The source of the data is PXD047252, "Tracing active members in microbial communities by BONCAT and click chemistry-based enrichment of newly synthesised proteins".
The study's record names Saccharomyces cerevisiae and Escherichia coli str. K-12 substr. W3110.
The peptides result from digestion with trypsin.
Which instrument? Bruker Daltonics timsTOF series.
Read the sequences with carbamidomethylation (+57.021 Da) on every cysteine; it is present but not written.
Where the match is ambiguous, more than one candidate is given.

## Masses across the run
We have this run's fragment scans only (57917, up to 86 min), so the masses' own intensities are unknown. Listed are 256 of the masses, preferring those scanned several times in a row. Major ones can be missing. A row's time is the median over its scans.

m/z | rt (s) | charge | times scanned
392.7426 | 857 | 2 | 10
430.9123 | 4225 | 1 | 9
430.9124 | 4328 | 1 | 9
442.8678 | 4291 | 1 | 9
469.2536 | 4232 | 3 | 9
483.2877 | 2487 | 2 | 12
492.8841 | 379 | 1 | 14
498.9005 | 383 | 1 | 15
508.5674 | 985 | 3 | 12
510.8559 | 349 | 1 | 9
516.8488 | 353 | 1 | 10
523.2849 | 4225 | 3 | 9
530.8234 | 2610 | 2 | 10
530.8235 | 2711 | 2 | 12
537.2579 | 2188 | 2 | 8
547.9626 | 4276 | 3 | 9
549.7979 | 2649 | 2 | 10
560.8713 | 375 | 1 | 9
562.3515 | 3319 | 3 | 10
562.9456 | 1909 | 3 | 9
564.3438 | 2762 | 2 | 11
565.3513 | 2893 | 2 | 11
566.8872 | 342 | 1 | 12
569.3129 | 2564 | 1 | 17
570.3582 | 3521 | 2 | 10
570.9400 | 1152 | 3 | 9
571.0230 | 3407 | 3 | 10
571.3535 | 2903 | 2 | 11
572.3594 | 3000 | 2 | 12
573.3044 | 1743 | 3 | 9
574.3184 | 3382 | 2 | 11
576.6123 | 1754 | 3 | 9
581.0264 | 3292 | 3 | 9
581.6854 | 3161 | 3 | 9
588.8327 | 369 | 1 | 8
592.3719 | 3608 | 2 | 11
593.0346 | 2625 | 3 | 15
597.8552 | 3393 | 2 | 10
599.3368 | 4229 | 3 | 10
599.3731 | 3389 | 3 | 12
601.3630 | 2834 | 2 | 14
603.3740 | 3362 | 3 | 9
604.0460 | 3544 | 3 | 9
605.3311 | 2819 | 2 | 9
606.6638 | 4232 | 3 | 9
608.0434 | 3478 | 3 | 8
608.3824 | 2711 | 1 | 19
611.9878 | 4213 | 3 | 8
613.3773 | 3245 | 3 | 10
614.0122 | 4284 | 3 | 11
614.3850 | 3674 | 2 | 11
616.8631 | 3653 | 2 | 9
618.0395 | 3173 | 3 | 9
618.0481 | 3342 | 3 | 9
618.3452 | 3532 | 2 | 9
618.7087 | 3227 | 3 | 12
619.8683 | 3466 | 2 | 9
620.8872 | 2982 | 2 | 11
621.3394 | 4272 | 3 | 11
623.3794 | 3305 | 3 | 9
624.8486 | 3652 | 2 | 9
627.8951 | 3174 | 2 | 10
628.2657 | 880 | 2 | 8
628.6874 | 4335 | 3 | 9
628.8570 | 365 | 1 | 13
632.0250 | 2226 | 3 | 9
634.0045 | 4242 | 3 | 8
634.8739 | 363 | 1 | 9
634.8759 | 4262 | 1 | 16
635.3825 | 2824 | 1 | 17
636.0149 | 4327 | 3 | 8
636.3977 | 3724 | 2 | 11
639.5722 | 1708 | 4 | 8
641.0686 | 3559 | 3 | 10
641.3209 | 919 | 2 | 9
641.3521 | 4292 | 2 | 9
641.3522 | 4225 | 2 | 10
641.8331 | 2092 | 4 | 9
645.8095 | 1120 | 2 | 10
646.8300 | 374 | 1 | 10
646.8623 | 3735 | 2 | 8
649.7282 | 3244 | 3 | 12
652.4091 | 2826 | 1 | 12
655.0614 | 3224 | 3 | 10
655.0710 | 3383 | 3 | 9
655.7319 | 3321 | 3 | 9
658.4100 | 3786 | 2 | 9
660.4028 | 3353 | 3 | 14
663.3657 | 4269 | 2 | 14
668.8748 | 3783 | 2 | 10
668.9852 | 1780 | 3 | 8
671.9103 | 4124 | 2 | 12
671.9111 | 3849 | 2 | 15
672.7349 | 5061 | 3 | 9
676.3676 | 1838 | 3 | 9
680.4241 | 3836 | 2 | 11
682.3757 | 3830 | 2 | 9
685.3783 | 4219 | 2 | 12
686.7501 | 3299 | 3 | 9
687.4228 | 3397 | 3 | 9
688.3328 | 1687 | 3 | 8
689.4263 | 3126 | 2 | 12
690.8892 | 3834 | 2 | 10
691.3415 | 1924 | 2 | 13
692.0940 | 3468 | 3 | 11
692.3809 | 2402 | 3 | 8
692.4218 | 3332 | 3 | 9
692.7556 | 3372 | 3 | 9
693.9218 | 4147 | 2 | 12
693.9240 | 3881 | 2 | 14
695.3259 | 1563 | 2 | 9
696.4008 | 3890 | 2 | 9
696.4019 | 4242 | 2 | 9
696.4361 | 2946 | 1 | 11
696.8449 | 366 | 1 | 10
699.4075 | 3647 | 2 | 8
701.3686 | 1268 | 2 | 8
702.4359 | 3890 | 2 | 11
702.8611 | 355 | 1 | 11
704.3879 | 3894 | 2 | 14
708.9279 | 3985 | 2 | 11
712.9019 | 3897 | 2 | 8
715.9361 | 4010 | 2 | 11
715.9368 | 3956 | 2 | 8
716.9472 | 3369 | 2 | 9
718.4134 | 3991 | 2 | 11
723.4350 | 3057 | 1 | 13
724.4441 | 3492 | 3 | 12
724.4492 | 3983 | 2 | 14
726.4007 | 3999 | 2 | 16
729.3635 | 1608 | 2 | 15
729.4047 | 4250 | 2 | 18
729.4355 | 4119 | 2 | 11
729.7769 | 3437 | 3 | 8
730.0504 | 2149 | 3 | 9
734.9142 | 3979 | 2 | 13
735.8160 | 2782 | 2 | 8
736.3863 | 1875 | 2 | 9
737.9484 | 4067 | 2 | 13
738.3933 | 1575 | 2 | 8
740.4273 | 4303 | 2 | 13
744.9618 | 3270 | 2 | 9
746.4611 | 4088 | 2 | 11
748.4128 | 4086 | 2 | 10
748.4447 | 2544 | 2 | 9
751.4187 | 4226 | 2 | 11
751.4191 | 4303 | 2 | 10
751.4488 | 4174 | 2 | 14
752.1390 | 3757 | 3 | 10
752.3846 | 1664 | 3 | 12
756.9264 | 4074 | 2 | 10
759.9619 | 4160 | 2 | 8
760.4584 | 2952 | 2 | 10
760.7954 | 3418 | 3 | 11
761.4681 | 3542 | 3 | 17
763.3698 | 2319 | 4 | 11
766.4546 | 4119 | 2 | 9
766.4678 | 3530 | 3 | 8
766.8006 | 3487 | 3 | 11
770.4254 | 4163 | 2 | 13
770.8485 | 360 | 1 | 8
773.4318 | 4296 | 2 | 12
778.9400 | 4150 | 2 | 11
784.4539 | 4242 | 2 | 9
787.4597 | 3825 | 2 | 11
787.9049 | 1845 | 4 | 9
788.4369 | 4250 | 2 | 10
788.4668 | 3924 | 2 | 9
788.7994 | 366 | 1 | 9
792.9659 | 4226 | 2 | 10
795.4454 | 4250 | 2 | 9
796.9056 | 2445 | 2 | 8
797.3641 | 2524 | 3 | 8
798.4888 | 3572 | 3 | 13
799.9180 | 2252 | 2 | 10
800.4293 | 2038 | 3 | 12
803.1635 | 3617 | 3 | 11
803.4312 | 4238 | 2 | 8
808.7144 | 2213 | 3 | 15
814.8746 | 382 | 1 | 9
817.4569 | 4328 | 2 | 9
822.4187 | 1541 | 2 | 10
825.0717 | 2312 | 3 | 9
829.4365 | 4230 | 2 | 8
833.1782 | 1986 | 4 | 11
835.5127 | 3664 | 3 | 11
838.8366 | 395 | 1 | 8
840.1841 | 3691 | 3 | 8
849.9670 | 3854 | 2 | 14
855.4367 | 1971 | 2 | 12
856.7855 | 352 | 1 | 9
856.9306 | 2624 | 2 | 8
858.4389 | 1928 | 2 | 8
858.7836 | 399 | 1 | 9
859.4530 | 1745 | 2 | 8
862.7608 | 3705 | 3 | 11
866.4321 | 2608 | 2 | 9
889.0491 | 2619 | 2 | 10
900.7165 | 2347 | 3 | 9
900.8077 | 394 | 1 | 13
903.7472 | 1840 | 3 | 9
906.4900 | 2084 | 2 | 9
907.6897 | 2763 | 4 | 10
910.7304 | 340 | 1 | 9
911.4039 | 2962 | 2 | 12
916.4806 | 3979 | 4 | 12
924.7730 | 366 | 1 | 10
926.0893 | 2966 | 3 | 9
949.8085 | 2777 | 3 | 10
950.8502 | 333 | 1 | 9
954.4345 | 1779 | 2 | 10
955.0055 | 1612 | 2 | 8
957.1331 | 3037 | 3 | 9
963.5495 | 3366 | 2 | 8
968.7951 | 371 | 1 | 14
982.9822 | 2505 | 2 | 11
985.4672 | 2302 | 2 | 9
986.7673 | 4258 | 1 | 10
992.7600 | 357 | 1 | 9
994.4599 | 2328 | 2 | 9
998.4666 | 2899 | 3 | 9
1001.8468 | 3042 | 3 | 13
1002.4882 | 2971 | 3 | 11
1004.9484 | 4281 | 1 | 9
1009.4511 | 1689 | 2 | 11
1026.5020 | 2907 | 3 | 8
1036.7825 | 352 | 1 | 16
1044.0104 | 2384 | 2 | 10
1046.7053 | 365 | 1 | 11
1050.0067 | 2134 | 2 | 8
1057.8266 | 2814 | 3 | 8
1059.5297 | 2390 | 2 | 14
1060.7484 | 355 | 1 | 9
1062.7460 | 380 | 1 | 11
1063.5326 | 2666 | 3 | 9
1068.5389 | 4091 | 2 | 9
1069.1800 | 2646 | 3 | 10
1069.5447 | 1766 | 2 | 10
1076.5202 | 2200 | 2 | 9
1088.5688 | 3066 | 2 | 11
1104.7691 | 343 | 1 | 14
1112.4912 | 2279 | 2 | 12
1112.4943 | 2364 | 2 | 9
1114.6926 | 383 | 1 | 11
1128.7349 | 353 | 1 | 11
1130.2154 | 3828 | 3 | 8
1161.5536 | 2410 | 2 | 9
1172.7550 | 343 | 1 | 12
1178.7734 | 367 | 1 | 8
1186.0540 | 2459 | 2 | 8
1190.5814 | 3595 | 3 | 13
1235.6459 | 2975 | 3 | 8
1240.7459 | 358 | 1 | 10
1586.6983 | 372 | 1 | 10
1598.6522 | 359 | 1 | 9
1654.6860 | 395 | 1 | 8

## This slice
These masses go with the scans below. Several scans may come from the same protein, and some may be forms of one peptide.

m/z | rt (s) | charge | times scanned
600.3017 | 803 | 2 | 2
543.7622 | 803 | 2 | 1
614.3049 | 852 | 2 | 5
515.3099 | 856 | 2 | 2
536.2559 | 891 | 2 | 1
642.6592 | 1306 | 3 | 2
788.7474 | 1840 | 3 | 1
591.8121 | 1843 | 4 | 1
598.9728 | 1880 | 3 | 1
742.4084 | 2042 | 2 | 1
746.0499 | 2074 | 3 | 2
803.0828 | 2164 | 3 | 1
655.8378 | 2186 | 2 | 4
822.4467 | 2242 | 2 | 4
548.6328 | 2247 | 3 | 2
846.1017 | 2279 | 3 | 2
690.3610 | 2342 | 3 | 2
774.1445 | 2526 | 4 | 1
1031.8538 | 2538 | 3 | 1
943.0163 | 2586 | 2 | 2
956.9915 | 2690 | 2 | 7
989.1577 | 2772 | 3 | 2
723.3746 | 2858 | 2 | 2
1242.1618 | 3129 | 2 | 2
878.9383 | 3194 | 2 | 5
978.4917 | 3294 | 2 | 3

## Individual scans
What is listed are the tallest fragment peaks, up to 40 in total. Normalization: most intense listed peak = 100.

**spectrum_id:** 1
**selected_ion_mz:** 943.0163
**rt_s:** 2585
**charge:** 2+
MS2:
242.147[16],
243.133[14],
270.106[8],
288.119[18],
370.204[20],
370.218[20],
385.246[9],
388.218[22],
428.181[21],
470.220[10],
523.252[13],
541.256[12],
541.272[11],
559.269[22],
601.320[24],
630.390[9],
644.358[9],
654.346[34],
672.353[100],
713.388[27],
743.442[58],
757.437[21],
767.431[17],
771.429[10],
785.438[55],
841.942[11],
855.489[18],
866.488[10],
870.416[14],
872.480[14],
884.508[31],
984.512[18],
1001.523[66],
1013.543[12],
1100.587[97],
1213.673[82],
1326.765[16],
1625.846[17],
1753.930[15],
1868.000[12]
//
Fragment ions: y3+ +QQL 388.22, y7+ 743.44, y8+ +E 872.48, y9+ +E 1001.52, y10+ +V 1100.59, y11+ +I 1213.67, y12+ +L 1326.77, b3+ +ASE 288.12, b6+ +ISA 559.27, b7+ +L 672.35, b8+ +I 785.44, b9+ +V 884.51, b10+ +E 1013.54, b17+ 1753.93, y2-H2O+ 242.15, y2-NH3+ 243.13, b3-H2O+ 270.11, b5-H2O+ 470.22, b6-H2O+ 541.26, b7-H2O+ 654.35, b8-H2O+ 767.43, b9-H2O+ 866.49, a7+ 644.36, int. ISAL 385.25
Call: ASEISALIVEEGGKIQQL - 99%

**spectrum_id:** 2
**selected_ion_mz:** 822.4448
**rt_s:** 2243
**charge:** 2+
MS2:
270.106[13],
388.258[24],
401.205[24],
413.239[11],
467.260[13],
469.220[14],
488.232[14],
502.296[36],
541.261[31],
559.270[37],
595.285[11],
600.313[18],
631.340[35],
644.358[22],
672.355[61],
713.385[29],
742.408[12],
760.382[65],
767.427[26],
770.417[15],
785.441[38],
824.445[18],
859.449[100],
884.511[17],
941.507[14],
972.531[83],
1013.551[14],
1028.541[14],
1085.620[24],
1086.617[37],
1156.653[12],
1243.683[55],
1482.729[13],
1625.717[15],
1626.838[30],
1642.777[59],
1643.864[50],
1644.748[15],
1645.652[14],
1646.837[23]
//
Compared with scan 1, this peptide measures about 241.14 Da lighter. Recurring here: scan 1's b6+, b7+, b8+, b9+ and b10+. Shifted by that mass: that scan's y7+ to 502.30 (y5+ here), y8+ to 631.34 (y6+ here), y9+ to 760.38 (y7+ here), y10+ to 859.45 (y8+ here), y11+ to 972.53 (y9+ here).
Fragment ions: y3+ +KIQ 388.26, y5+ +GG 502.30, y6+ +E 631.34, y7+ +E 760.38, y8+ +V 859.45, y9+ +I 972.53, y10+ +L 1085.62, y11+ +A 1156.65, y12+ +S 1243.68, b4+ 401.21, b5+ +S 488.23, b6+ +A 559.27, b7+ +L 672.36, b8+ +I 785.44, b9+ +V 884.51, b10+ +E 1013.55, b3-H2O+ 270.11, b6-H2O+ 541.26, b8-H2O+ 767.43, a7+ 644.36
Call: ASEISALIVEEGGKIQ - 99%

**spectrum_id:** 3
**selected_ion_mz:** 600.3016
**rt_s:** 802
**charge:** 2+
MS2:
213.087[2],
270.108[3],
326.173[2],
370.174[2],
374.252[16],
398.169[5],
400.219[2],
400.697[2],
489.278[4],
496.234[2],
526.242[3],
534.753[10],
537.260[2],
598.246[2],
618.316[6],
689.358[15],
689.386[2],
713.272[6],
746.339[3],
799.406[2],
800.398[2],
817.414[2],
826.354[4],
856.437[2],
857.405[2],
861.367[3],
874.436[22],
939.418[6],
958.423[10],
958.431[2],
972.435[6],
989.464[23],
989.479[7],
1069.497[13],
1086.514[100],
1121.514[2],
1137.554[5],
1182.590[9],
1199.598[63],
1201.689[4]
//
Fragment ions: y3+ +ARK 374.25, y4+ +D 489.28, y5+ +E 618.32, y6+ +A 689.36, y7+ +Q 817.41, y8+ +G 874.44, y9+ +D 989.46, y10+ +P 1086.51, b3+ +IPD 326.17, b8+ 826.35, y7-H2O+ 799.41, y7-NH3++ 400.70, y8-NH3+ 857.41, y9-NH3+ 972.44, y10-NH3+ 1069.50, y10-H2O++ 534.75, parent+ 1199.60, int. PD 213.09, int. PDG 270.11, int. PDGQ 398.17, int. PDGQAE 598.25
Call: IPDGQAEDARK - 99%

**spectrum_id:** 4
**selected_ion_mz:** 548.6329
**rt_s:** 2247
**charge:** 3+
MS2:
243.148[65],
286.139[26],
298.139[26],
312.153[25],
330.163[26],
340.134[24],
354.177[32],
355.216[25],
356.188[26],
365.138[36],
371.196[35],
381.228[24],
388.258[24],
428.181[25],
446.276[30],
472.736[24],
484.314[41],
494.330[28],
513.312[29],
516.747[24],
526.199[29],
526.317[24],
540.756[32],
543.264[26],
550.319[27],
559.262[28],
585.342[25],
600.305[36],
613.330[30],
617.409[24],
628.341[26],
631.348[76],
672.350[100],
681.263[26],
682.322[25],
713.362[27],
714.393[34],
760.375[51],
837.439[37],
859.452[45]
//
Same neutral mass as scan 2, in a different charge state and at about the same time. Shared peaks include scan 2's b6+, b7+, y3+, y6+, y7+ and y8+.
Fragment ions: y3+ +KIQ 388.26, y6+ +EGG 631.35, y7+ +E 760.38, y8+ +V 859.45, b6+ 559.26, b7+ +L 672.35, y6-H2O+ 613.33, int. SEI-H2O 312.15, int. SEI 330.16
Call: ASEISALIVEEGGKIQ - 90%

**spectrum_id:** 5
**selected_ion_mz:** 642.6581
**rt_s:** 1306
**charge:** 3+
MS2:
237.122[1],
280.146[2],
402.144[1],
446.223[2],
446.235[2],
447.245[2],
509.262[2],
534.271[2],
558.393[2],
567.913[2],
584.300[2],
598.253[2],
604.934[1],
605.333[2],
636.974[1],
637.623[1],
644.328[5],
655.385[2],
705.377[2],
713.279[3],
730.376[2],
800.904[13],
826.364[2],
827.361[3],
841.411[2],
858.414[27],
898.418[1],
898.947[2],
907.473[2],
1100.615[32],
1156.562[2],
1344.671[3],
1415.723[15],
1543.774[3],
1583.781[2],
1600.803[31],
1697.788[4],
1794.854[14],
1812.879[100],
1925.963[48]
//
Against scan 3, the neutral mass is about 726.36 Da heavier. The peaks in common include scan 3's b8+. Moved by the same mass: scan 3's y3+ to 1100.62 (y10+ here), y5+ to 1344.67 (y12+ here), y6+ to 1415.72 (y13+ here), y7+ to 1543.77 (y14+ here), y8+ to 1600.80 (y15+ here).
Fragment ions: y4+ 446.24, y10+ 1100.62, y12+ +ED 1344.67, y13+ +A 1415.72, y14+ +Q 1543.77, y15+ +G 1600.80, y15++ 800.90, y15+++ 534.27, y16++ +D 858.41, y17+ +P 1812.88, b8+ 826.36, y15-NH3+ 1583.78, y17-H2O+ 1794.85, parent+ 1925.96
Call: IPDGQAEDARKAIDAAER - 90%

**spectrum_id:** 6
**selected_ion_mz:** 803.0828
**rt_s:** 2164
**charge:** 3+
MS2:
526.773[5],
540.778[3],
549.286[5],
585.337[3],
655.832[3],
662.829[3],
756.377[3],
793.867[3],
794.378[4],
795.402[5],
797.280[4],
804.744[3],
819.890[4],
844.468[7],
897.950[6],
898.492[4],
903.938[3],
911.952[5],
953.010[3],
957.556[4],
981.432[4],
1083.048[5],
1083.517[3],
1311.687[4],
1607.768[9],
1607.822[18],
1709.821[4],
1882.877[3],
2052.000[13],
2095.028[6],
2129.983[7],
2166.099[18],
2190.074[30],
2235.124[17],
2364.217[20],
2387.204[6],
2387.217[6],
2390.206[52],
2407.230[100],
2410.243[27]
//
Fragment ions: y5+ 585.34, y8+ +EAL 898.49, y11++ +PEW 655.83, y15++ 897.95, y18+ +DAA 2052.00, y19++ +I 1083.05, b10++ 549.29, b14++ 819.89, b15+ +A 1709.82, b16++ +L 911.95, b10-NH3++ 540.78, parent+ 2407.23
Call: (carb)-KAIDAAERAQPEWEALPAIER - 20%; alternatively K(carb)AIDAAERAQPEWEALPAIER - 15%
These differ only in where the modification sits.

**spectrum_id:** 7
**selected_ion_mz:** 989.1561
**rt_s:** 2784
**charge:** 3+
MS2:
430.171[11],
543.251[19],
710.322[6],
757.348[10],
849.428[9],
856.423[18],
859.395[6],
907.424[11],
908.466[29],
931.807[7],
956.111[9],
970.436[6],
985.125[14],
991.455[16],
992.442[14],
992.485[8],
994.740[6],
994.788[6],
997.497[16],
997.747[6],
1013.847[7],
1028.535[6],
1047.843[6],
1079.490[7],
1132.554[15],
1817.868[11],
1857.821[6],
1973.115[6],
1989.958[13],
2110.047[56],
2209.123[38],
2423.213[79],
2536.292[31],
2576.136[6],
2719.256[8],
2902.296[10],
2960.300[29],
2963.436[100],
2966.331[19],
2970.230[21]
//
Fragment ions: y20+ 2110.05, y21+ +V 2209.12, y23+ +DV 2423.21, y24+ +I 2536.29, y26+++ +AW 931.81, b4+ 430.17, b5+ +I 543.25, b7+ +DV 757.35, b8+ +V 856.42
Call: GDAWIDVVNPATEAVISRIPDGQAEDAR - 60%

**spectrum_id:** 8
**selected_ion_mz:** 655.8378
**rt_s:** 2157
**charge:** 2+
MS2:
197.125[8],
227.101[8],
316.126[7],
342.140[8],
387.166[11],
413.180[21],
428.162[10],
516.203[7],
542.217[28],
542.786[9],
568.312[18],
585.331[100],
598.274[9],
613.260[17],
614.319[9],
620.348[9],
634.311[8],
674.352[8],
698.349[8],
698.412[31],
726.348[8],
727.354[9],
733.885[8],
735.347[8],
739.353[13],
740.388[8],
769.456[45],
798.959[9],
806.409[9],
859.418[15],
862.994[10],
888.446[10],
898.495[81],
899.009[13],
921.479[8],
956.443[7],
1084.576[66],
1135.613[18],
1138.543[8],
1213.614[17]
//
Fragment ions: y5+ 585.33, y6+ +L 698.41, y7+ +A 769.46, y8+ +E 898.50, y9+ +W 1084.58, y9++ 542.79, y10+ +E 1213.61, b2+ +PE 227.10, b3+ +W 413.18, b4+ +E 542.22, b5+ +A 613.26, b6+ +L 726.35, y5-NH3+ 568.31, a6+ 698.35, int. EW 316.13, int. WEA 387.17, int. EWEA 516.20
Call: PEWEALPAIER - 99%

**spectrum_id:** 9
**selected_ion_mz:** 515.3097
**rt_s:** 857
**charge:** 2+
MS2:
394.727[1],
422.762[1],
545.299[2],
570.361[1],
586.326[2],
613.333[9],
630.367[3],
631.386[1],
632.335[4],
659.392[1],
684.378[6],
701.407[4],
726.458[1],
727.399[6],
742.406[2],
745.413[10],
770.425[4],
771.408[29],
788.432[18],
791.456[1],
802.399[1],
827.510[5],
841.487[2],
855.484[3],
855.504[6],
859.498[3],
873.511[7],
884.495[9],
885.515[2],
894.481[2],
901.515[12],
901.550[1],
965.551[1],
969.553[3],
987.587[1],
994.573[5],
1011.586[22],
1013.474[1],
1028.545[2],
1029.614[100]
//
Fragment ions: y5+ 630.37, y6+ +A 701.41, y7+ +S 788.43, y7++ 394.73, y8+ +I 901.52, b6+ 570.36, b7+ +R 726.46, b8+ +E 855.50, y5-NH3+ 613.33, y6-NH3+ 684.38, y7-H2O+ 770.43, y7-NH3+ 771.41, y8-NH3+ 884.50, a8+ 827.51, parent+ 1029.61
Call: KISAGIRER - 99%

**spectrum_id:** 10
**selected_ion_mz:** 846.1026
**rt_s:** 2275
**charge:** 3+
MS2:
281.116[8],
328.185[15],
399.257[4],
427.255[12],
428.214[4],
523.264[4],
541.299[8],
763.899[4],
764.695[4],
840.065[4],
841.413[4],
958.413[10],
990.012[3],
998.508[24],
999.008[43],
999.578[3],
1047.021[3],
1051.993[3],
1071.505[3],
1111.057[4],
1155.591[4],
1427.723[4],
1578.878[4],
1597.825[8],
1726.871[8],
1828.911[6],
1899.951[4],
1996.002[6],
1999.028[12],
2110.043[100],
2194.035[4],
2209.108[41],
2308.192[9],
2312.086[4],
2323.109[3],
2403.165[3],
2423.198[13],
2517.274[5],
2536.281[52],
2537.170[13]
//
Fragment ions: y9+ 958.41, y10+ +I 1071.51, y13+ +ISR 1427.72, y14++ +V 763.90, y15+ +A 1597.83, y16+ +E 1726.87, y19+ +PAT 1996.00, y19++ 998.51, y20+ +N 2110.04, y21+ +V 2209.11, y22+ +V 2308.19, y23+ +D 2423.20, b3+ +IDV 328.19, b4+ +V 427.26, b5+ +N 541.30, b15+ 1578.88, y20-NH3++ 1047.02, a4+ 399.26, parent+ 2536.28, int. DVVN 428.21, y19++ isotope 999.01
Call: IDVVNPATEAVISRIPDGQAEDAR - 90%

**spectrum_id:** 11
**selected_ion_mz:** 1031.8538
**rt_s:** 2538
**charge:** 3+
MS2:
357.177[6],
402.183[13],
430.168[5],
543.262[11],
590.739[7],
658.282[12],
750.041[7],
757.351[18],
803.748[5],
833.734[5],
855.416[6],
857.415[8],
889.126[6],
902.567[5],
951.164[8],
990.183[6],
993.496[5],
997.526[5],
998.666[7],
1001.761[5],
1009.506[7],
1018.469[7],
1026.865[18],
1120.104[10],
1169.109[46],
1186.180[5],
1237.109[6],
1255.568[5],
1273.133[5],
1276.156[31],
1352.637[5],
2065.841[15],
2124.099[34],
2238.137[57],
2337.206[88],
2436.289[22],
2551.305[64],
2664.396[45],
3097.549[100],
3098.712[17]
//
Fragment ions: y20+ 2124.10, y21+ +N 2238.14, y22+ +V 2337.21, y22++ 1169.11, y23+ +V 2436.29, y24+ +D 2551.31, y24++ 1276.16, y25+ +I 2664.40, b4+ 430.17, b5+ +I 543.26, b6+ +D 658.28, b7+ +V 757.35, y8-NH3+ 857.42
Call: GDAWIDVVNPATEAVISRIPDGQAEDARK - 60%

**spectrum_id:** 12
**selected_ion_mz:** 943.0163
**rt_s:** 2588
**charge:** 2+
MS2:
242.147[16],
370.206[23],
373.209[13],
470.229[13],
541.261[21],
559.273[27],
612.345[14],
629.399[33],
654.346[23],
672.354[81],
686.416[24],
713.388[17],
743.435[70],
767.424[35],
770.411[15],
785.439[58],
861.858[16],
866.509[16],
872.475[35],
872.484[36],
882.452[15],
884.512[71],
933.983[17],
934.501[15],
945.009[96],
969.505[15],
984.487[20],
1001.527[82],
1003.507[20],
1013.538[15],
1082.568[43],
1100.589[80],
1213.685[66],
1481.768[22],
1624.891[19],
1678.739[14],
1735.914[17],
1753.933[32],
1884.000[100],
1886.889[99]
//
The same precursor as scan 1 and at about the same time. The peaks in common include that scan's b9+, b10+, b17+, y7+, y8+, y9+, y10+ and y11+.
Fragment ions: y5+ 629.40, y6+ +G 686.42, y7+ +G 743.44, y8+ +E 872.48, y9+ +E 1001.53, y10+ +V 1100.59, y11+ +I 1213.69, b6+ 559.27, b7+ +L 672.35, b8+ +I 785.44, b9+ +V 884.51, b10+ +E 1013.54, b17+ 1753.93, y3-H2O+ 370.21, y9-NH3+ 984.49, y10-H2O+ 1082.57, b5-H2O+ 470.23, b6-H2O+ 541.26, b7-H2O+ 654.35, b8-H2O+ 767.42, b9-H2O+ 866.51, b17-H2O+ 1735.91, parent-NH3++ 934.50
Call: ASEISALIVEEGGKIQQL - 99%

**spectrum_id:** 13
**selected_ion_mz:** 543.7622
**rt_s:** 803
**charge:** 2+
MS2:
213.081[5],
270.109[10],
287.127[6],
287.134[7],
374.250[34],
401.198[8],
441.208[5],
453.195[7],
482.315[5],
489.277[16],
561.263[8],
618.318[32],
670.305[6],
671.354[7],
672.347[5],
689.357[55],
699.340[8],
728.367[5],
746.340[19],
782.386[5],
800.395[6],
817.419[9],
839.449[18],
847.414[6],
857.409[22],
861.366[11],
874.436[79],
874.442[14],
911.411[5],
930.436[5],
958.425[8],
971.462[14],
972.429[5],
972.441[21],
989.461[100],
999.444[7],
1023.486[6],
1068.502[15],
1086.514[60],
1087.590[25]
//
Against scan 3, this peptide measures about 113.08 Da lighter. The peaks in common include scan 3's y3+, y4+, y5+, y6+, y7+, y8+ and y9+.
Fragment ions: y3+ +ARK 374.25, y4+ +D 489.28, y5+ +E 618.32, y6+ +A 689.36, y7+ +Q 817.42, y8+ +G 874.44, y9+ +D 989.46, b3+ +PDG 270.11, y7-NH3+ 800.40, y8-NH3+ 857.41, y9-NH3+ 972.44, parent+ 1086.51
Call: PDGQAEDARK - 99%

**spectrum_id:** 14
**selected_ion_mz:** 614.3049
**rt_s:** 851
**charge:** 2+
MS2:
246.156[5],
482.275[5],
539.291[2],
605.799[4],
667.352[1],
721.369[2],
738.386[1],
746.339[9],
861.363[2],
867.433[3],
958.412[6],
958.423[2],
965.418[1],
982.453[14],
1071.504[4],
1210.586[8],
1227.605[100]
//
Fragment ions: y2+ +AR 246.16, y7+ 746.34, y8+ +D 861.36, y9+ +P 958.42, y10+ +I 1071.50, b4+ 482.28, b5+ +G 539.29, b6+ +Q 667.35, b7+ +A 738.39, b8+ +E 867.43, b9+ +D 982.45, b7-NH3+ 721.37, b9-NH3+ 965.42, parent-NH3++ 605.80, parent+ 1227.61
Call: RIPDGQAEDAR - 99%

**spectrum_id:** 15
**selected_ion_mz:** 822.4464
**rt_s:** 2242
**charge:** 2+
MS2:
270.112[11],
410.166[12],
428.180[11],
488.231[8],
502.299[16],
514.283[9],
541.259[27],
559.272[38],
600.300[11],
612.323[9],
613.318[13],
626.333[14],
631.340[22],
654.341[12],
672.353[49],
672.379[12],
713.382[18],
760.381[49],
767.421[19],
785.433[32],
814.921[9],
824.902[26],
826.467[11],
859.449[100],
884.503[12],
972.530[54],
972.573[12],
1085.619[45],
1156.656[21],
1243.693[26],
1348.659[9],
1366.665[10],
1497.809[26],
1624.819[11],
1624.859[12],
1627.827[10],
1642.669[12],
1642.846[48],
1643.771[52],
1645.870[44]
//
The same neutral mass as scan 4, in a different charge state and at about the same time. The peaks in common include that scan's b6+, b7+, y6+, y7+ and y8+.
Fragment ions: y5+ 502.30, y6+ +E 631.34, y7+ +E 760.38, y8+ +V 859.45, y9+ +I 972.53, y10+ +L 1085.62, y11+ +A 1156.66, y12+ +S 1243.69, b5+ 488.23, b6+ +A 559.27, b7+ +L 672.35, b8+ +I 785.43, b9+ +V 884.50, b15+ 1497.81, b3-H2O+ 270.11, b6-H2O+ 541.26, b7-H2O+ 654.34, b8-H2O+ 767.42
Call: ASEISALIVEEGGKIQ - 99%

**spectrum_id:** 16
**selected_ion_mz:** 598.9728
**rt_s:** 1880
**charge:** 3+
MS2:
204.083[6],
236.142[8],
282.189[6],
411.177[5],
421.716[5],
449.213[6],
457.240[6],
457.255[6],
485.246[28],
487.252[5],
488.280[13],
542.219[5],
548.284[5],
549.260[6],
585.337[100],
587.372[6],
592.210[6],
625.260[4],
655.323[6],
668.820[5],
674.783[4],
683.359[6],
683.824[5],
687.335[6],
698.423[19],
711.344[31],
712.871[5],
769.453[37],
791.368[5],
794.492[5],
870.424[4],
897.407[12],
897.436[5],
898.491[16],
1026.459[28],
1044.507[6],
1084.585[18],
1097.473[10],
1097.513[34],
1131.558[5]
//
Against scan 8, the neutral mass is about 484.24 Da heavier. The peaks in common include scan 8's y5+, y6+, y7+, y8+ and y9+. Shifted by that mass: that scan's b2+ to 711.34 (b6+ here), b3+ to 897.41 (b7+ here), b4+ to 1026.46 (b8+ here), b5+ to 1097.51 (b9+ here).
Fragment ions: y4+ 488.28, y5+ +P 585.34, y6+ +L 698.42, y7+ +A 769.45, y8+ +E 898.49, y9+ +W 1084.59, b4+ 485.25, b6+ +PE 711.34, b7+ +W 897.41, b7++ 449.21, b8+ +E 1026.46, b9+ +A 1097.51, b9++ 549.26
Call: ERAQPEWEALPAIER - 99%

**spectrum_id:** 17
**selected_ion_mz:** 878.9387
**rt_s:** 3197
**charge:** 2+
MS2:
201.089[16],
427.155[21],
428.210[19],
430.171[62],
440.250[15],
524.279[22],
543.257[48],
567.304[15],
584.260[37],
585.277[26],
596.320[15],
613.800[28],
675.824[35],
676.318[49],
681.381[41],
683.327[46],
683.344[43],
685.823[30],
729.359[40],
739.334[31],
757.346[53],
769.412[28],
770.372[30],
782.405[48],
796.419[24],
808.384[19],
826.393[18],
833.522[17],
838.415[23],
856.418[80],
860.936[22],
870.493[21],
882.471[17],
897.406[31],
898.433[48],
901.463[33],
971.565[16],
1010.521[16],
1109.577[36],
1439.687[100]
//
Fragment ions: y9+ 901.46, b4+ 430.17, b5+ +I 543.26, b7+ +DV 757.35, b8+ +V 856.42, b14+ 1439.69, y8-H2O+ 769.41, b7-H2O+ 739.33, b8-H2O+ 838.42, a7+ 729.36, int. DVVN 428.21
Call: GDAWIDVVNPATEAVIS - 90%

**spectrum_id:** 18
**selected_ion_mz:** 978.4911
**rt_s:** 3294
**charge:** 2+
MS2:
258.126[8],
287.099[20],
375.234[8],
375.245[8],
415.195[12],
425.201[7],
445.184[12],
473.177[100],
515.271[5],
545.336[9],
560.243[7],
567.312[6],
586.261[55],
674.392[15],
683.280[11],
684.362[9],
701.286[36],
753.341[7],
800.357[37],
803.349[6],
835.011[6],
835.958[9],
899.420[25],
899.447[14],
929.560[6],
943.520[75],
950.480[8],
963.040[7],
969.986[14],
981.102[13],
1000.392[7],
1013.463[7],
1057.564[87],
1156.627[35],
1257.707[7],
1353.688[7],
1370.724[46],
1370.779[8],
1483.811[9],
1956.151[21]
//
Fragment ions: y3+ +ISR 375.23, y5+ +AV 545.34, y6+ +E 674.39, y9+ +PAT 943.52, y10+ +N 1057.56, y11+ +V 1156.63, y13+ +DV 1370.72, y14+ +I 1483.81, b3+ +(carb)-GDA 287.10, b4+ +W 473.18, b5+ +I 586.26, b6+ +D 701.29, b7+ +V 800.36, b8+ +V 899.42, b9+ +N 1013.46, y13-NH3+ 1353.69, b6-H2O+ 683.28, a4+ 445.18, parent-NH3++ 969.99, int. WID 415.20
Call: (carb)-GDAWIDVVNPATEAVISR - 90%

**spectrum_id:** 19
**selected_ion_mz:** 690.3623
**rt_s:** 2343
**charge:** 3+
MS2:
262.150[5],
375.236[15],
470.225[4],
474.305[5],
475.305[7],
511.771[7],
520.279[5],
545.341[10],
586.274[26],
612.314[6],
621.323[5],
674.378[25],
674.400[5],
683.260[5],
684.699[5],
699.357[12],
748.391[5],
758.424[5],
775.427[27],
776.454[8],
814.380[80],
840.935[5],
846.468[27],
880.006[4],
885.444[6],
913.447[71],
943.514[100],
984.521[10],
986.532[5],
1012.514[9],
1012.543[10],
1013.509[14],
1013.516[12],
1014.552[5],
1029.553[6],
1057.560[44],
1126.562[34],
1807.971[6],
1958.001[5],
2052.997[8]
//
Relative to scan 18, this peptide measures about 113.10 Da heavier. Shared peaks include scan 18's y3+, y5+, y6+, y9+ and y10+. Shifted by that mass: that scan's b4+ to 586.27 (b5+ here), b5+ to 699.36 (b6+ here), b6+ to 814.38 (b7+ here), b7+ to 913.45 (b8+ here), b8+ to 1012.51 (b9+ here).
Fragment ions: y2+ +SR 262.15, y3+ +I 375.24, y4+ +V 474.31, y5+ +A 545.34, y6+ +E 674.38, y7+ +T 775.43, y8+ +A 846.47, y9+ +P 943.51, y10+ +N 1057.56, b5+ 586.27, b6+ +I 699.36, b7+ +D 814.38, b8+ +V 913.45, b9+ +V 1012.51, b10+ +N 1126.56, b11++ +P 612.31, y10-H2O++ 520.28, a9+ 984.52, parent-NH3+++ 684.70, int. PATEA 470.23
Call: RGDAWIDVVNPATEAVISR - 99%

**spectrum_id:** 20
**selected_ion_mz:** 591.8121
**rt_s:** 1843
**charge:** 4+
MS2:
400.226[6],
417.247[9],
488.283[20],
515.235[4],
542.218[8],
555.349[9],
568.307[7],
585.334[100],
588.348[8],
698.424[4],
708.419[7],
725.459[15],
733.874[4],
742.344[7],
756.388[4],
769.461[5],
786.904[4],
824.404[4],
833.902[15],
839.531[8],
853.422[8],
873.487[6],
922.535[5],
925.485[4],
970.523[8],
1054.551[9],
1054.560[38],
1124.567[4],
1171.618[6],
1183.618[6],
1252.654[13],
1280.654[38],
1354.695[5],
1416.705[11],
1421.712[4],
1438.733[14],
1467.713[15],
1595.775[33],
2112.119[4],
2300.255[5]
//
Compared with scan 16, this peptide measures about 569.32 Da heavier. Recurring here: that scan's y4+, y5+, y6+ and y7+. Moved by the same mass, divided by the ion's charge: that scan's b4+ to 1054.56 (b10+ here), b6+ to 1280.65 (b12+ here), b7++ to 733.87 (b13++ here), b8+ to 1595.78 (b14+ here), b9++ to 833.90 (b15++ here).
Fragment ions: y3+ +IER 417.25, y4+ +A 488.28, y5+ +P 585.33, y6+ +L 698.42, y7+ +A 769.46, y12+ 1438.73, b10+ 1054.56, b12+ +PE 1280.65, b13++ +W 733.87, b14+ +E 1595.78, b15++ +A 833.90, y3-NH3+ 400.23, y5-NH3+ 568.31, y12-NH3+ 1421.71
Call: KAIDAAERAQPEWEALPAIER - 90%

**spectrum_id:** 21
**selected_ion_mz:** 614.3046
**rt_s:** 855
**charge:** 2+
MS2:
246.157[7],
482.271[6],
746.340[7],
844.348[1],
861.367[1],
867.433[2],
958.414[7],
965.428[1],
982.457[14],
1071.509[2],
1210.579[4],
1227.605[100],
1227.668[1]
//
Same precursor as scan 14 and at about the same time. Recurring here: scan 14's b4+, b8+, b9+, y2+, y7+, y8+, y9+ and y10+.
Fragment ions: y2+ +AR 246.16, y7+ 746.34, y8+ +D 861.37, y9+ +P 958.41, y10+ +I 1071.51, b4+ 482.27, b8+ 867.43, b9+ +D 982.46, y8-NH3+ 844.35, b9-NH3+ 965.43, parent+ 1227.61
Call: RIPDGQAEDAR - 99%

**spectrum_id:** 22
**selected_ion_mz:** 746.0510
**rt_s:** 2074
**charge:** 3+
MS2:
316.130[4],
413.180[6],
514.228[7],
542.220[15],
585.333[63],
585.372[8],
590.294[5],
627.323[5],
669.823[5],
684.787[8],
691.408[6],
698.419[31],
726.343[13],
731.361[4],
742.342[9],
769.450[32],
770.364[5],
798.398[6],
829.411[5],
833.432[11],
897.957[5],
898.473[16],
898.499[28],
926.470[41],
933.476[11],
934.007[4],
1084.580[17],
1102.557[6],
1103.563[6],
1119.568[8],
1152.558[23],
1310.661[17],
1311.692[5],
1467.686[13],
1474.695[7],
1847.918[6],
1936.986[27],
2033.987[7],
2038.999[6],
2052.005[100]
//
Compared with scan 20, this peptide measures about 128.09 Da lighter. Recurring here: scan 20's y5+, y6+ and y7+. Moved by the same mass, divided by the ion's charge: scan 20's b10+ to 926.47 (b9+ here), b12+ to 1152.56 (b11+ here), b13++ to 669.82 (b12++ here), b14+ to 1467.69 (b13+ here), y12+ to 1310.66 (y11+ here).
Fragment ions: y5+ 585.33, y6+ +L 698.42, y7+ +A 769.45, y8+ +E 898.50, y9+ +W 1084.58, y11+ +PE 1310.66, y14++ +RAQ 833.43, y15++ +E 897.96, y16++ +A 933.48, y17+ +A 1936.99, y18+ +D 2052.01, b8+ 798.40, b9+ +Q 926.47, b11+ +PE 1152.56, b12++ +W 669.82, b13+ +E 1467.69, y16-H2O+ 1847.92, y18-H2O+ 2033.99, a9+ 898.47, int. EW 316.13, int. PEW 413.18, int. PEWE 542.22, int. PEWEAL 726.34
Call: AIDAAERAQPEWEALPAIER - 99%

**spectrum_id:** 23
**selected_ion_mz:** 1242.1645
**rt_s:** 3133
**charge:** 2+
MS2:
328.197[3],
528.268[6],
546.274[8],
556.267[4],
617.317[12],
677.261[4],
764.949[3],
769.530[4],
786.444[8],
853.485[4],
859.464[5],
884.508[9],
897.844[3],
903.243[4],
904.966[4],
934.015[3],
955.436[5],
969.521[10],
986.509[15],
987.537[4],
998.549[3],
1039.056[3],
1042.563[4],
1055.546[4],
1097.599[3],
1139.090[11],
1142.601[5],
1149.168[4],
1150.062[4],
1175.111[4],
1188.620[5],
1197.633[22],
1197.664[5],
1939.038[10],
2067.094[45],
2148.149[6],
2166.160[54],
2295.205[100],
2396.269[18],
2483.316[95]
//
Fragment ions: y5+ 546.27, y6+ +A 617.32, y9+ +QQL 986.51, y19++ 998.55, b9+ 884.51, b11+ +EE 1142.60, b18++ 934.02, b19++ +A 969.52, b20+ +E 2067.09, b21+ +V 2166.16, b22+ +E 2295.21, b23++ +V 1197.63, y5-H2O+ 528.27, b21-H2O+ 2148.15, b22-H2O++ 1139.09, b23-H2O++ 1188.62, parent+ 2483.32
Call: ASEISALIVEEGGKIQQLAEVEVA - 90%

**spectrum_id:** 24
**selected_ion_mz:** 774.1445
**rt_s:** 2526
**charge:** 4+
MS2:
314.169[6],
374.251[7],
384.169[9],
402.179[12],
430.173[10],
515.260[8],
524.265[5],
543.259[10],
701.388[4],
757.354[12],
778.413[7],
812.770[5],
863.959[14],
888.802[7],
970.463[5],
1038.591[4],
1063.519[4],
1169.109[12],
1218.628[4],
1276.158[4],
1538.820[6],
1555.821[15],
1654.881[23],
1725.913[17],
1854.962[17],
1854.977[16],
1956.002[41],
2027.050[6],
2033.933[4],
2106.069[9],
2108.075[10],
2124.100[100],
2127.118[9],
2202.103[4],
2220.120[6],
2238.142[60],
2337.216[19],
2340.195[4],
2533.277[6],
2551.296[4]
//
Relative to scan 17, the neutral mass is about 1336.69 Da heavier. Shared peaks include that scan's b4+, b5+ and b7+. Moved by the same mass: that scan's y9+ to 2238.14 (y21+ here).
Fragment ions: y3+ +ARK 374.25, y14+ 1555.82, y14++ 778.41, y15+ +V 1654.88, y16+ +A 1725.91, y17+ +E 1854.96, y18+ +T 1956.00, y19+ +A 2027.05, y20+ +P 2124.10, y21+ +N 2238.14, y22+ +V 2337.22, y22++ 1169.11, y23+++ +V 812.77, y24+ +D 2551.30, y24++ 1276.16, y25+++ +I 888.80, b4+ 430.17, b5+ +I 543.26, b7+ +DV 757.35, b9+ +VN 970.46, b21+ 2220.12, y20-H2O+ 2106.07, y24-H2O+ 2533.28, b21-H2O+ 2202.10, a4+ 402.18, a5+ 515.26, int. DVV 314.17
Call: GDAWIDVVNPATEAVISRIPDGQAEDARK - 99%

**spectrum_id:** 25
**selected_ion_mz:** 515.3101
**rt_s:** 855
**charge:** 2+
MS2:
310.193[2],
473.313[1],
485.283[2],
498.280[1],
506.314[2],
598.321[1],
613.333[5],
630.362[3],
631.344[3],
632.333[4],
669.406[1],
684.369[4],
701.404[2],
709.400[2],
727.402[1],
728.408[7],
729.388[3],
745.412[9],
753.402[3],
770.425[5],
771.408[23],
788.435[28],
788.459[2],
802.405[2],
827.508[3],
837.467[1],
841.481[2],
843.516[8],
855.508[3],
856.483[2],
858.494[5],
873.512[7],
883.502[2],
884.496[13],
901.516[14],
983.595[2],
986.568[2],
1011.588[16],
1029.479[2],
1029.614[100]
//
The same precursor as scan 9 and at about the same time. The peaks in common include that scan's b8+, y5+, y6+, y7+ and y8+.
Fragment ions: y5+ 630.36, y6+ +A 701.40, y7+ +S 788.44, y8+ +I 901.52, b8+ 855.51, y5-NH3+ 613.33, y6-NH3+ 684.37, y7-H2O+ 770.43, y7-NH3+ 771.41, y8-H2O+ 883.50, y8-NH3+ 884.50, a8+ 827.51, parent-H2O++ 506.31, parent+ 1029.61
Call: KISAGIRER - 99%

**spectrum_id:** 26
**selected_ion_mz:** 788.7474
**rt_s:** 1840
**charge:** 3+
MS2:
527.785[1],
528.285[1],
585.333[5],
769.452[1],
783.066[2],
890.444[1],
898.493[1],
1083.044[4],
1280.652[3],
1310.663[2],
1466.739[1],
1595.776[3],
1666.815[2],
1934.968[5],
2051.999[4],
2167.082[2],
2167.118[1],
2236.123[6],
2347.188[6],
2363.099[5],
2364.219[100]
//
Same neutral mass as scan 20, in a different charge state and at about the same time. Recurring here: scan 20's b12+, b14+, y5+ and y7+.
Fragment ions: y5+ 585.33, y7+ +AL 769.45, y8+ +E 898.49, y11+ +PEW 1310.66, y18+ 2052.00, y19++ +I 1083.04, y20+ +A 2236.12, b10++ 527.79, b12+ +PE 1280.65, b13+ +W 1466.74, b14+ +E 1595.78, b15+ +A 1666.82, b16++ +L 890.44, parent-NH3+++ 783.07, parent+ 2364.22, b10++ isotope 528.29
Call: KAIDAAERAQPEWEALPAIER - 90%

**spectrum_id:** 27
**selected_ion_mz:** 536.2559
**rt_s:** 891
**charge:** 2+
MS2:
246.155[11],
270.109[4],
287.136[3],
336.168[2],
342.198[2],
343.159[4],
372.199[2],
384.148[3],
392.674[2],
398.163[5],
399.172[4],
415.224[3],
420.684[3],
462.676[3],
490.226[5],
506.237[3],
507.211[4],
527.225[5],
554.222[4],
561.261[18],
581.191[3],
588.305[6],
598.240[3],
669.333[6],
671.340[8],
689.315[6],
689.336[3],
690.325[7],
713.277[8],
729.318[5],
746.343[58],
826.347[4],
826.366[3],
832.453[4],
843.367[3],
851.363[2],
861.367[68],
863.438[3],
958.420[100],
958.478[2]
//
Compared with scan 3, the neutral mass is about 128.09 Da lighter. Shared peaks include scan 3's b8+. Shifted by that mass: that scan's y3+ to 246.16 (y2+ here), y5+ to 490.23 (y4+ here), y6+ to 561.26 (y5+ here), y7+ to 689.32 (y6+ here), y8+ to 746.34 (y7+ here).
Fragment ions: y2+ +AR 246.16, y4+ +ED 490.23, y5+ +A 561.26, y6+ +Q 689.32, y7+ +G 746.34, y8+ +D 861.37, y9+ +P 958.42, b8+ 826.37, y7-NH3+ 729.32, y8-H2O+ 843.37, int. PDG 270.11, int. PDGQ 398.16
Call: IPDGQAEDAR - 99%

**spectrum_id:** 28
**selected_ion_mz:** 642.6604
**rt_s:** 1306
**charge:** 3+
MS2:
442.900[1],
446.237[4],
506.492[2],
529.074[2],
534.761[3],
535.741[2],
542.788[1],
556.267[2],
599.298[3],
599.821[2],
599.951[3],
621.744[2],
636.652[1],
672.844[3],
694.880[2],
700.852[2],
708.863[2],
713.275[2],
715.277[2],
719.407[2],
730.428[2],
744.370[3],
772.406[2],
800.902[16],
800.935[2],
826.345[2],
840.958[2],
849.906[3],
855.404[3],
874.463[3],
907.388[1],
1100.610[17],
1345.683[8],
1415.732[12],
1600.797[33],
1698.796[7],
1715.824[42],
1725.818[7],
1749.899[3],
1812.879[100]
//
Same precursor as scan 5 and at about the same time. Shared peaks include that scan's b8+, y4+, y10+, y13+, y15+, y15++ and y17+.
Fragment ions: y4+ 446.24, y10+ 1100.61, y12++ +ED 672.84, y13+ +A 1415.73, y15+ +GQ 1600.80, y15++ 800.90, y16+ +D 1715.82, y17+ +P 1812.88, b8+ 826.35, y16-NH3+ 1698.80, y16-NH3++ 849.91, parent-H2O+++ 636.65
Call: IPDGQAEDARKAIDAAER - 90%

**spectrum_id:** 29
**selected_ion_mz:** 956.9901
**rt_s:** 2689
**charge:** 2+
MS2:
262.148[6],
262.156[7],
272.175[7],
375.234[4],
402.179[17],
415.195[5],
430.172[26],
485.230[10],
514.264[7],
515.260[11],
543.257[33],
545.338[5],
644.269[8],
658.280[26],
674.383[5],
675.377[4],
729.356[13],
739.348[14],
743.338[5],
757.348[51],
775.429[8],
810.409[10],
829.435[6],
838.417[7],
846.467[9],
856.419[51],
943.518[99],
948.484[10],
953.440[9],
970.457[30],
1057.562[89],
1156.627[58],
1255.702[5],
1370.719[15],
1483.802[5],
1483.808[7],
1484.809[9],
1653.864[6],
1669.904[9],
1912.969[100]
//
Relative to scan 18, this peptide measures about 43.00 Da lighter. Recurring here: scan 18's y3+, y5+, y6+, y9+, y10+, y11+, y13+ and y14+. Shifted by that mass: that scan's b4+ to 430.17, b5+ to 543.26, b6+ to 658.28, b7+ to 757.35, b8+ to 856.42.
Fragment ions: y2+ +SR 262.15, y3+ +I 375.23, y5+ +AV 545.34, y6+ +E 674.38, y7+ +T 775.43, y8+ +A 846.47, y9+ +P 943.52, y10+ +N 1057.56, y11+ +V 1156.63, y12+ +V 1255.70, y13+ +D 1370.72, y14+ +I 1483.81, y15+ +W 1669.90, b4+ 430.17, b5+ +I 543.26, b6+ +D 658.28, b7+ +V 757.35, b8+ +V 856.42, b9+ +N 970.46, y8-NH3+ 829.44, b7-H2O+ 739.35, b8-H2O+ 838.42, b9-NH3+ 953.44, a4+ 402.18, a5+ 515.26, a7+ 729.36, parent-NH3++ 948.48, parent+ 1912.97, int. WID 415.20, int. WIDV 514.26, y14+ isotope 1484.81
Call: GDAWIDVVNPATEAVISR - 99%

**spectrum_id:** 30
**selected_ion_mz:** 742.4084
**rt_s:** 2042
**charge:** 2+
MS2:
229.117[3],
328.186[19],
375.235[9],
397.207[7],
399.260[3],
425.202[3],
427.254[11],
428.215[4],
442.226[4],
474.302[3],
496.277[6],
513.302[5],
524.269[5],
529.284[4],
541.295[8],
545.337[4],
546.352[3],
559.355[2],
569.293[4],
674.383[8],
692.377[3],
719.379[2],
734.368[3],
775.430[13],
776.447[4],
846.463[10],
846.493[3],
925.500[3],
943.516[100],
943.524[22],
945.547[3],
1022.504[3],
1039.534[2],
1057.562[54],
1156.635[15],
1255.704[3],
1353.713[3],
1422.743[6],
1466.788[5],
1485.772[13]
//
Compared with scan 29, this peptide measures about 429.16 Da lighter. The peaks in common include that scan's y5+, y6+, y7+, y8+, y9+, y10+, y11+ and y12+. Moved by the same mass: scan 29's b6+ to 229.12 (b2+ here), b7+ to 328.19 (b3+ here), b8+ to 427.25 (b4+ here), b9+ to 541.30 (b5+ here).
Fragment ions: y3+ +ISR 375.24, y4+ +V 474.30, y5+ +A 545.34, y6+ +E 674.38, y7+ +T 775.43, y8+ +A 846.46, y9+ +P 943.52, y10+ +N 1057.56, y10++ 529.28, y11+ +V 1156.64, y12+ +V 1255.70, b2+ +ID 229.12, b3+ +V 328.19, b4+ +V 427.25, b5+ +N 541.30, y9-H2O+ 925.50, y10-H2O+ 1039.53, y13-NH3+ 1353.71, b5-NH3+ 524.27, a4+ 399.26, a5+ 513.30, int. DVVN 428.22, int. PATEAV 569.29
Call: IDVVNPATEAVISR - 99%

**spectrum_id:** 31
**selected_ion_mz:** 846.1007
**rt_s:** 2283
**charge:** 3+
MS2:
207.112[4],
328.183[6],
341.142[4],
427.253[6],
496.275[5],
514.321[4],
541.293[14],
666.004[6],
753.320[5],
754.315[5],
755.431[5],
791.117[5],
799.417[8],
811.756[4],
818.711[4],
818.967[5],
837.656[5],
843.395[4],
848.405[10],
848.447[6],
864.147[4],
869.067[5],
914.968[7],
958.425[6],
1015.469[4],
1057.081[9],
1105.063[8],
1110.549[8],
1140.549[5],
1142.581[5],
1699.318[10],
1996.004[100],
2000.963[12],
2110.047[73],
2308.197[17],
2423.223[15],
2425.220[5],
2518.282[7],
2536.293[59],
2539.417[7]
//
The same precursor as scan 10 and at about the same time. Recurring here: scan 10's b3+, b4+, b5+, y9+, y19+, y20+, y22+ and y23+.
Fragment ions: y9+ 958.43, y15++ 799.42, y19+ 1996.00, y20+ +N 2110.05, y21++ +V 1105.06, y22+ +V 2308.20, y23+ +D 2423.22, b3+ +IDV 328.18, b4+ +V 427.25, b5+ +N 541.29, parent+ 2536.29
Call: IDVVNPATEAVISRIPDGQAEDAR - 90%

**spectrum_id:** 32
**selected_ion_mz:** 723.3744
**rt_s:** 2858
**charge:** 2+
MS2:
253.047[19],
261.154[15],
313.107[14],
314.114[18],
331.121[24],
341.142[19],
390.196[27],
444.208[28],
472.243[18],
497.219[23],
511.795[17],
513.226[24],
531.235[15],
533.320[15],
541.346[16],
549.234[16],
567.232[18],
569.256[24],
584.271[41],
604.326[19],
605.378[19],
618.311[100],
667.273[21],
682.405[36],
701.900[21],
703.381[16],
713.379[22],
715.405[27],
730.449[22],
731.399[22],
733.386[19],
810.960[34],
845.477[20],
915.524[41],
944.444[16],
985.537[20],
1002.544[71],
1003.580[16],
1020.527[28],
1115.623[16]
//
Fragment ions: y3+ +GGK 261.15, y4+ +E 390.20, y6+ +VE 618.31, y7+ +I 731.40, y9+ +AL 915.52, y10+ +S 1002.54, y11+ +I 1115.62, b3+ +(carb)-ASE 331.12, b4+ +I 444.21, b5+ +S 531.24, y7-H2O+ 713.38, y10-NH3+ 985.54, b5-H2O+ 513.23, b6-H2O+ 584.27
Call: (carb)-ASEISALIVEEGGK - 85%

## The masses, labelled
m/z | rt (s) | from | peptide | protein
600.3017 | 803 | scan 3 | IPDGQAEDARK | aldA
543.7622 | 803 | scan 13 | PDGQAEDARK | aldA
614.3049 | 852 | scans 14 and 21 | RIPDGQAEDAR | aldA
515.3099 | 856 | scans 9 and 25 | KISAGIRER | aldA
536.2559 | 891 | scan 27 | IPDGQAEDAR | aldA
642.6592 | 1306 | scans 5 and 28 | IPDGQAEDARKAIDAAER | aldA
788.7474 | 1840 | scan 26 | KAIDAAERAQPEWEALPAIER | aldA
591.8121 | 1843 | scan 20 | KAIDAAERAQPEWEALPAIER | aldA
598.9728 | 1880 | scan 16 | ERAQPEWEALPAIER | aldA
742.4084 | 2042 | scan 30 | IDVVNPATEAVISR | aldA
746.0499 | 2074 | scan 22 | AIDAAERAQPEWEALPAIER | aldA
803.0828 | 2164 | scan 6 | (carb)-KAIDAAERAQPEWEALPAIER (only a guess) | aldA, if the peptide is right
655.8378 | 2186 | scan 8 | PEWEALPAIER | aldA
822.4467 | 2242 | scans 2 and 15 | ASEISALIVEEGGKIQ | aldA
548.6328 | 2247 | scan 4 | ASEISALIVEEGGKIQ | aldA
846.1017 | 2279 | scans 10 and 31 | IDVVNPATEAVISRIPDGQAEDAR | aldA
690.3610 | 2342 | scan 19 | RGDAWIDVVNPATEAVISR | aldA
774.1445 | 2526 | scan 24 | GDAWIDVVNPATEAVISRIPDGQAEDARK | aldA
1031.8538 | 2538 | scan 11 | GDAWIDVVNPATEAVISRIPDGQAEDARK (uncertain) | aldA, if the peptide is right
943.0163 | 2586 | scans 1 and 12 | ASEISALIVEEGGKIQQL | aldA
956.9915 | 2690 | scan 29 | GDAWIDVVNPATEAVISR | aldA
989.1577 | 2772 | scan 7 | GDAWIDVVNPATEAVISRIPDGQAEDAR (uncertain) | aldA, if the peptide is right
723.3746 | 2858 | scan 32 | (carb)-ASEISALIVEEGGK | aldA
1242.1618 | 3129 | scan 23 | ASEISALIVEEGGKIQQLAEVEVA | aldA
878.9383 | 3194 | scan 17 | GDAWIDVVNPATEAVIS | aldA
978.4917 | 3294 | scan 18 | (carb)-GDAWIDVVNPATEAVISR | aldA

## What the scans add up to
- Scans 1, 2, 3, 4, 5, 8, 9, 10, 12, 13, 14, 15, 16, 17, 18, 19, 20, 21, 22, 23, 24, 25, 26, 27, 28, 29, 30, 31 and 32: 20 peptides of Lactaldehyde dehydrogenase (aldA, P25553). These scans cover residues 19-68 and 74-106 of its 479 residues. Scans 6, 7 and 11 may belong here too.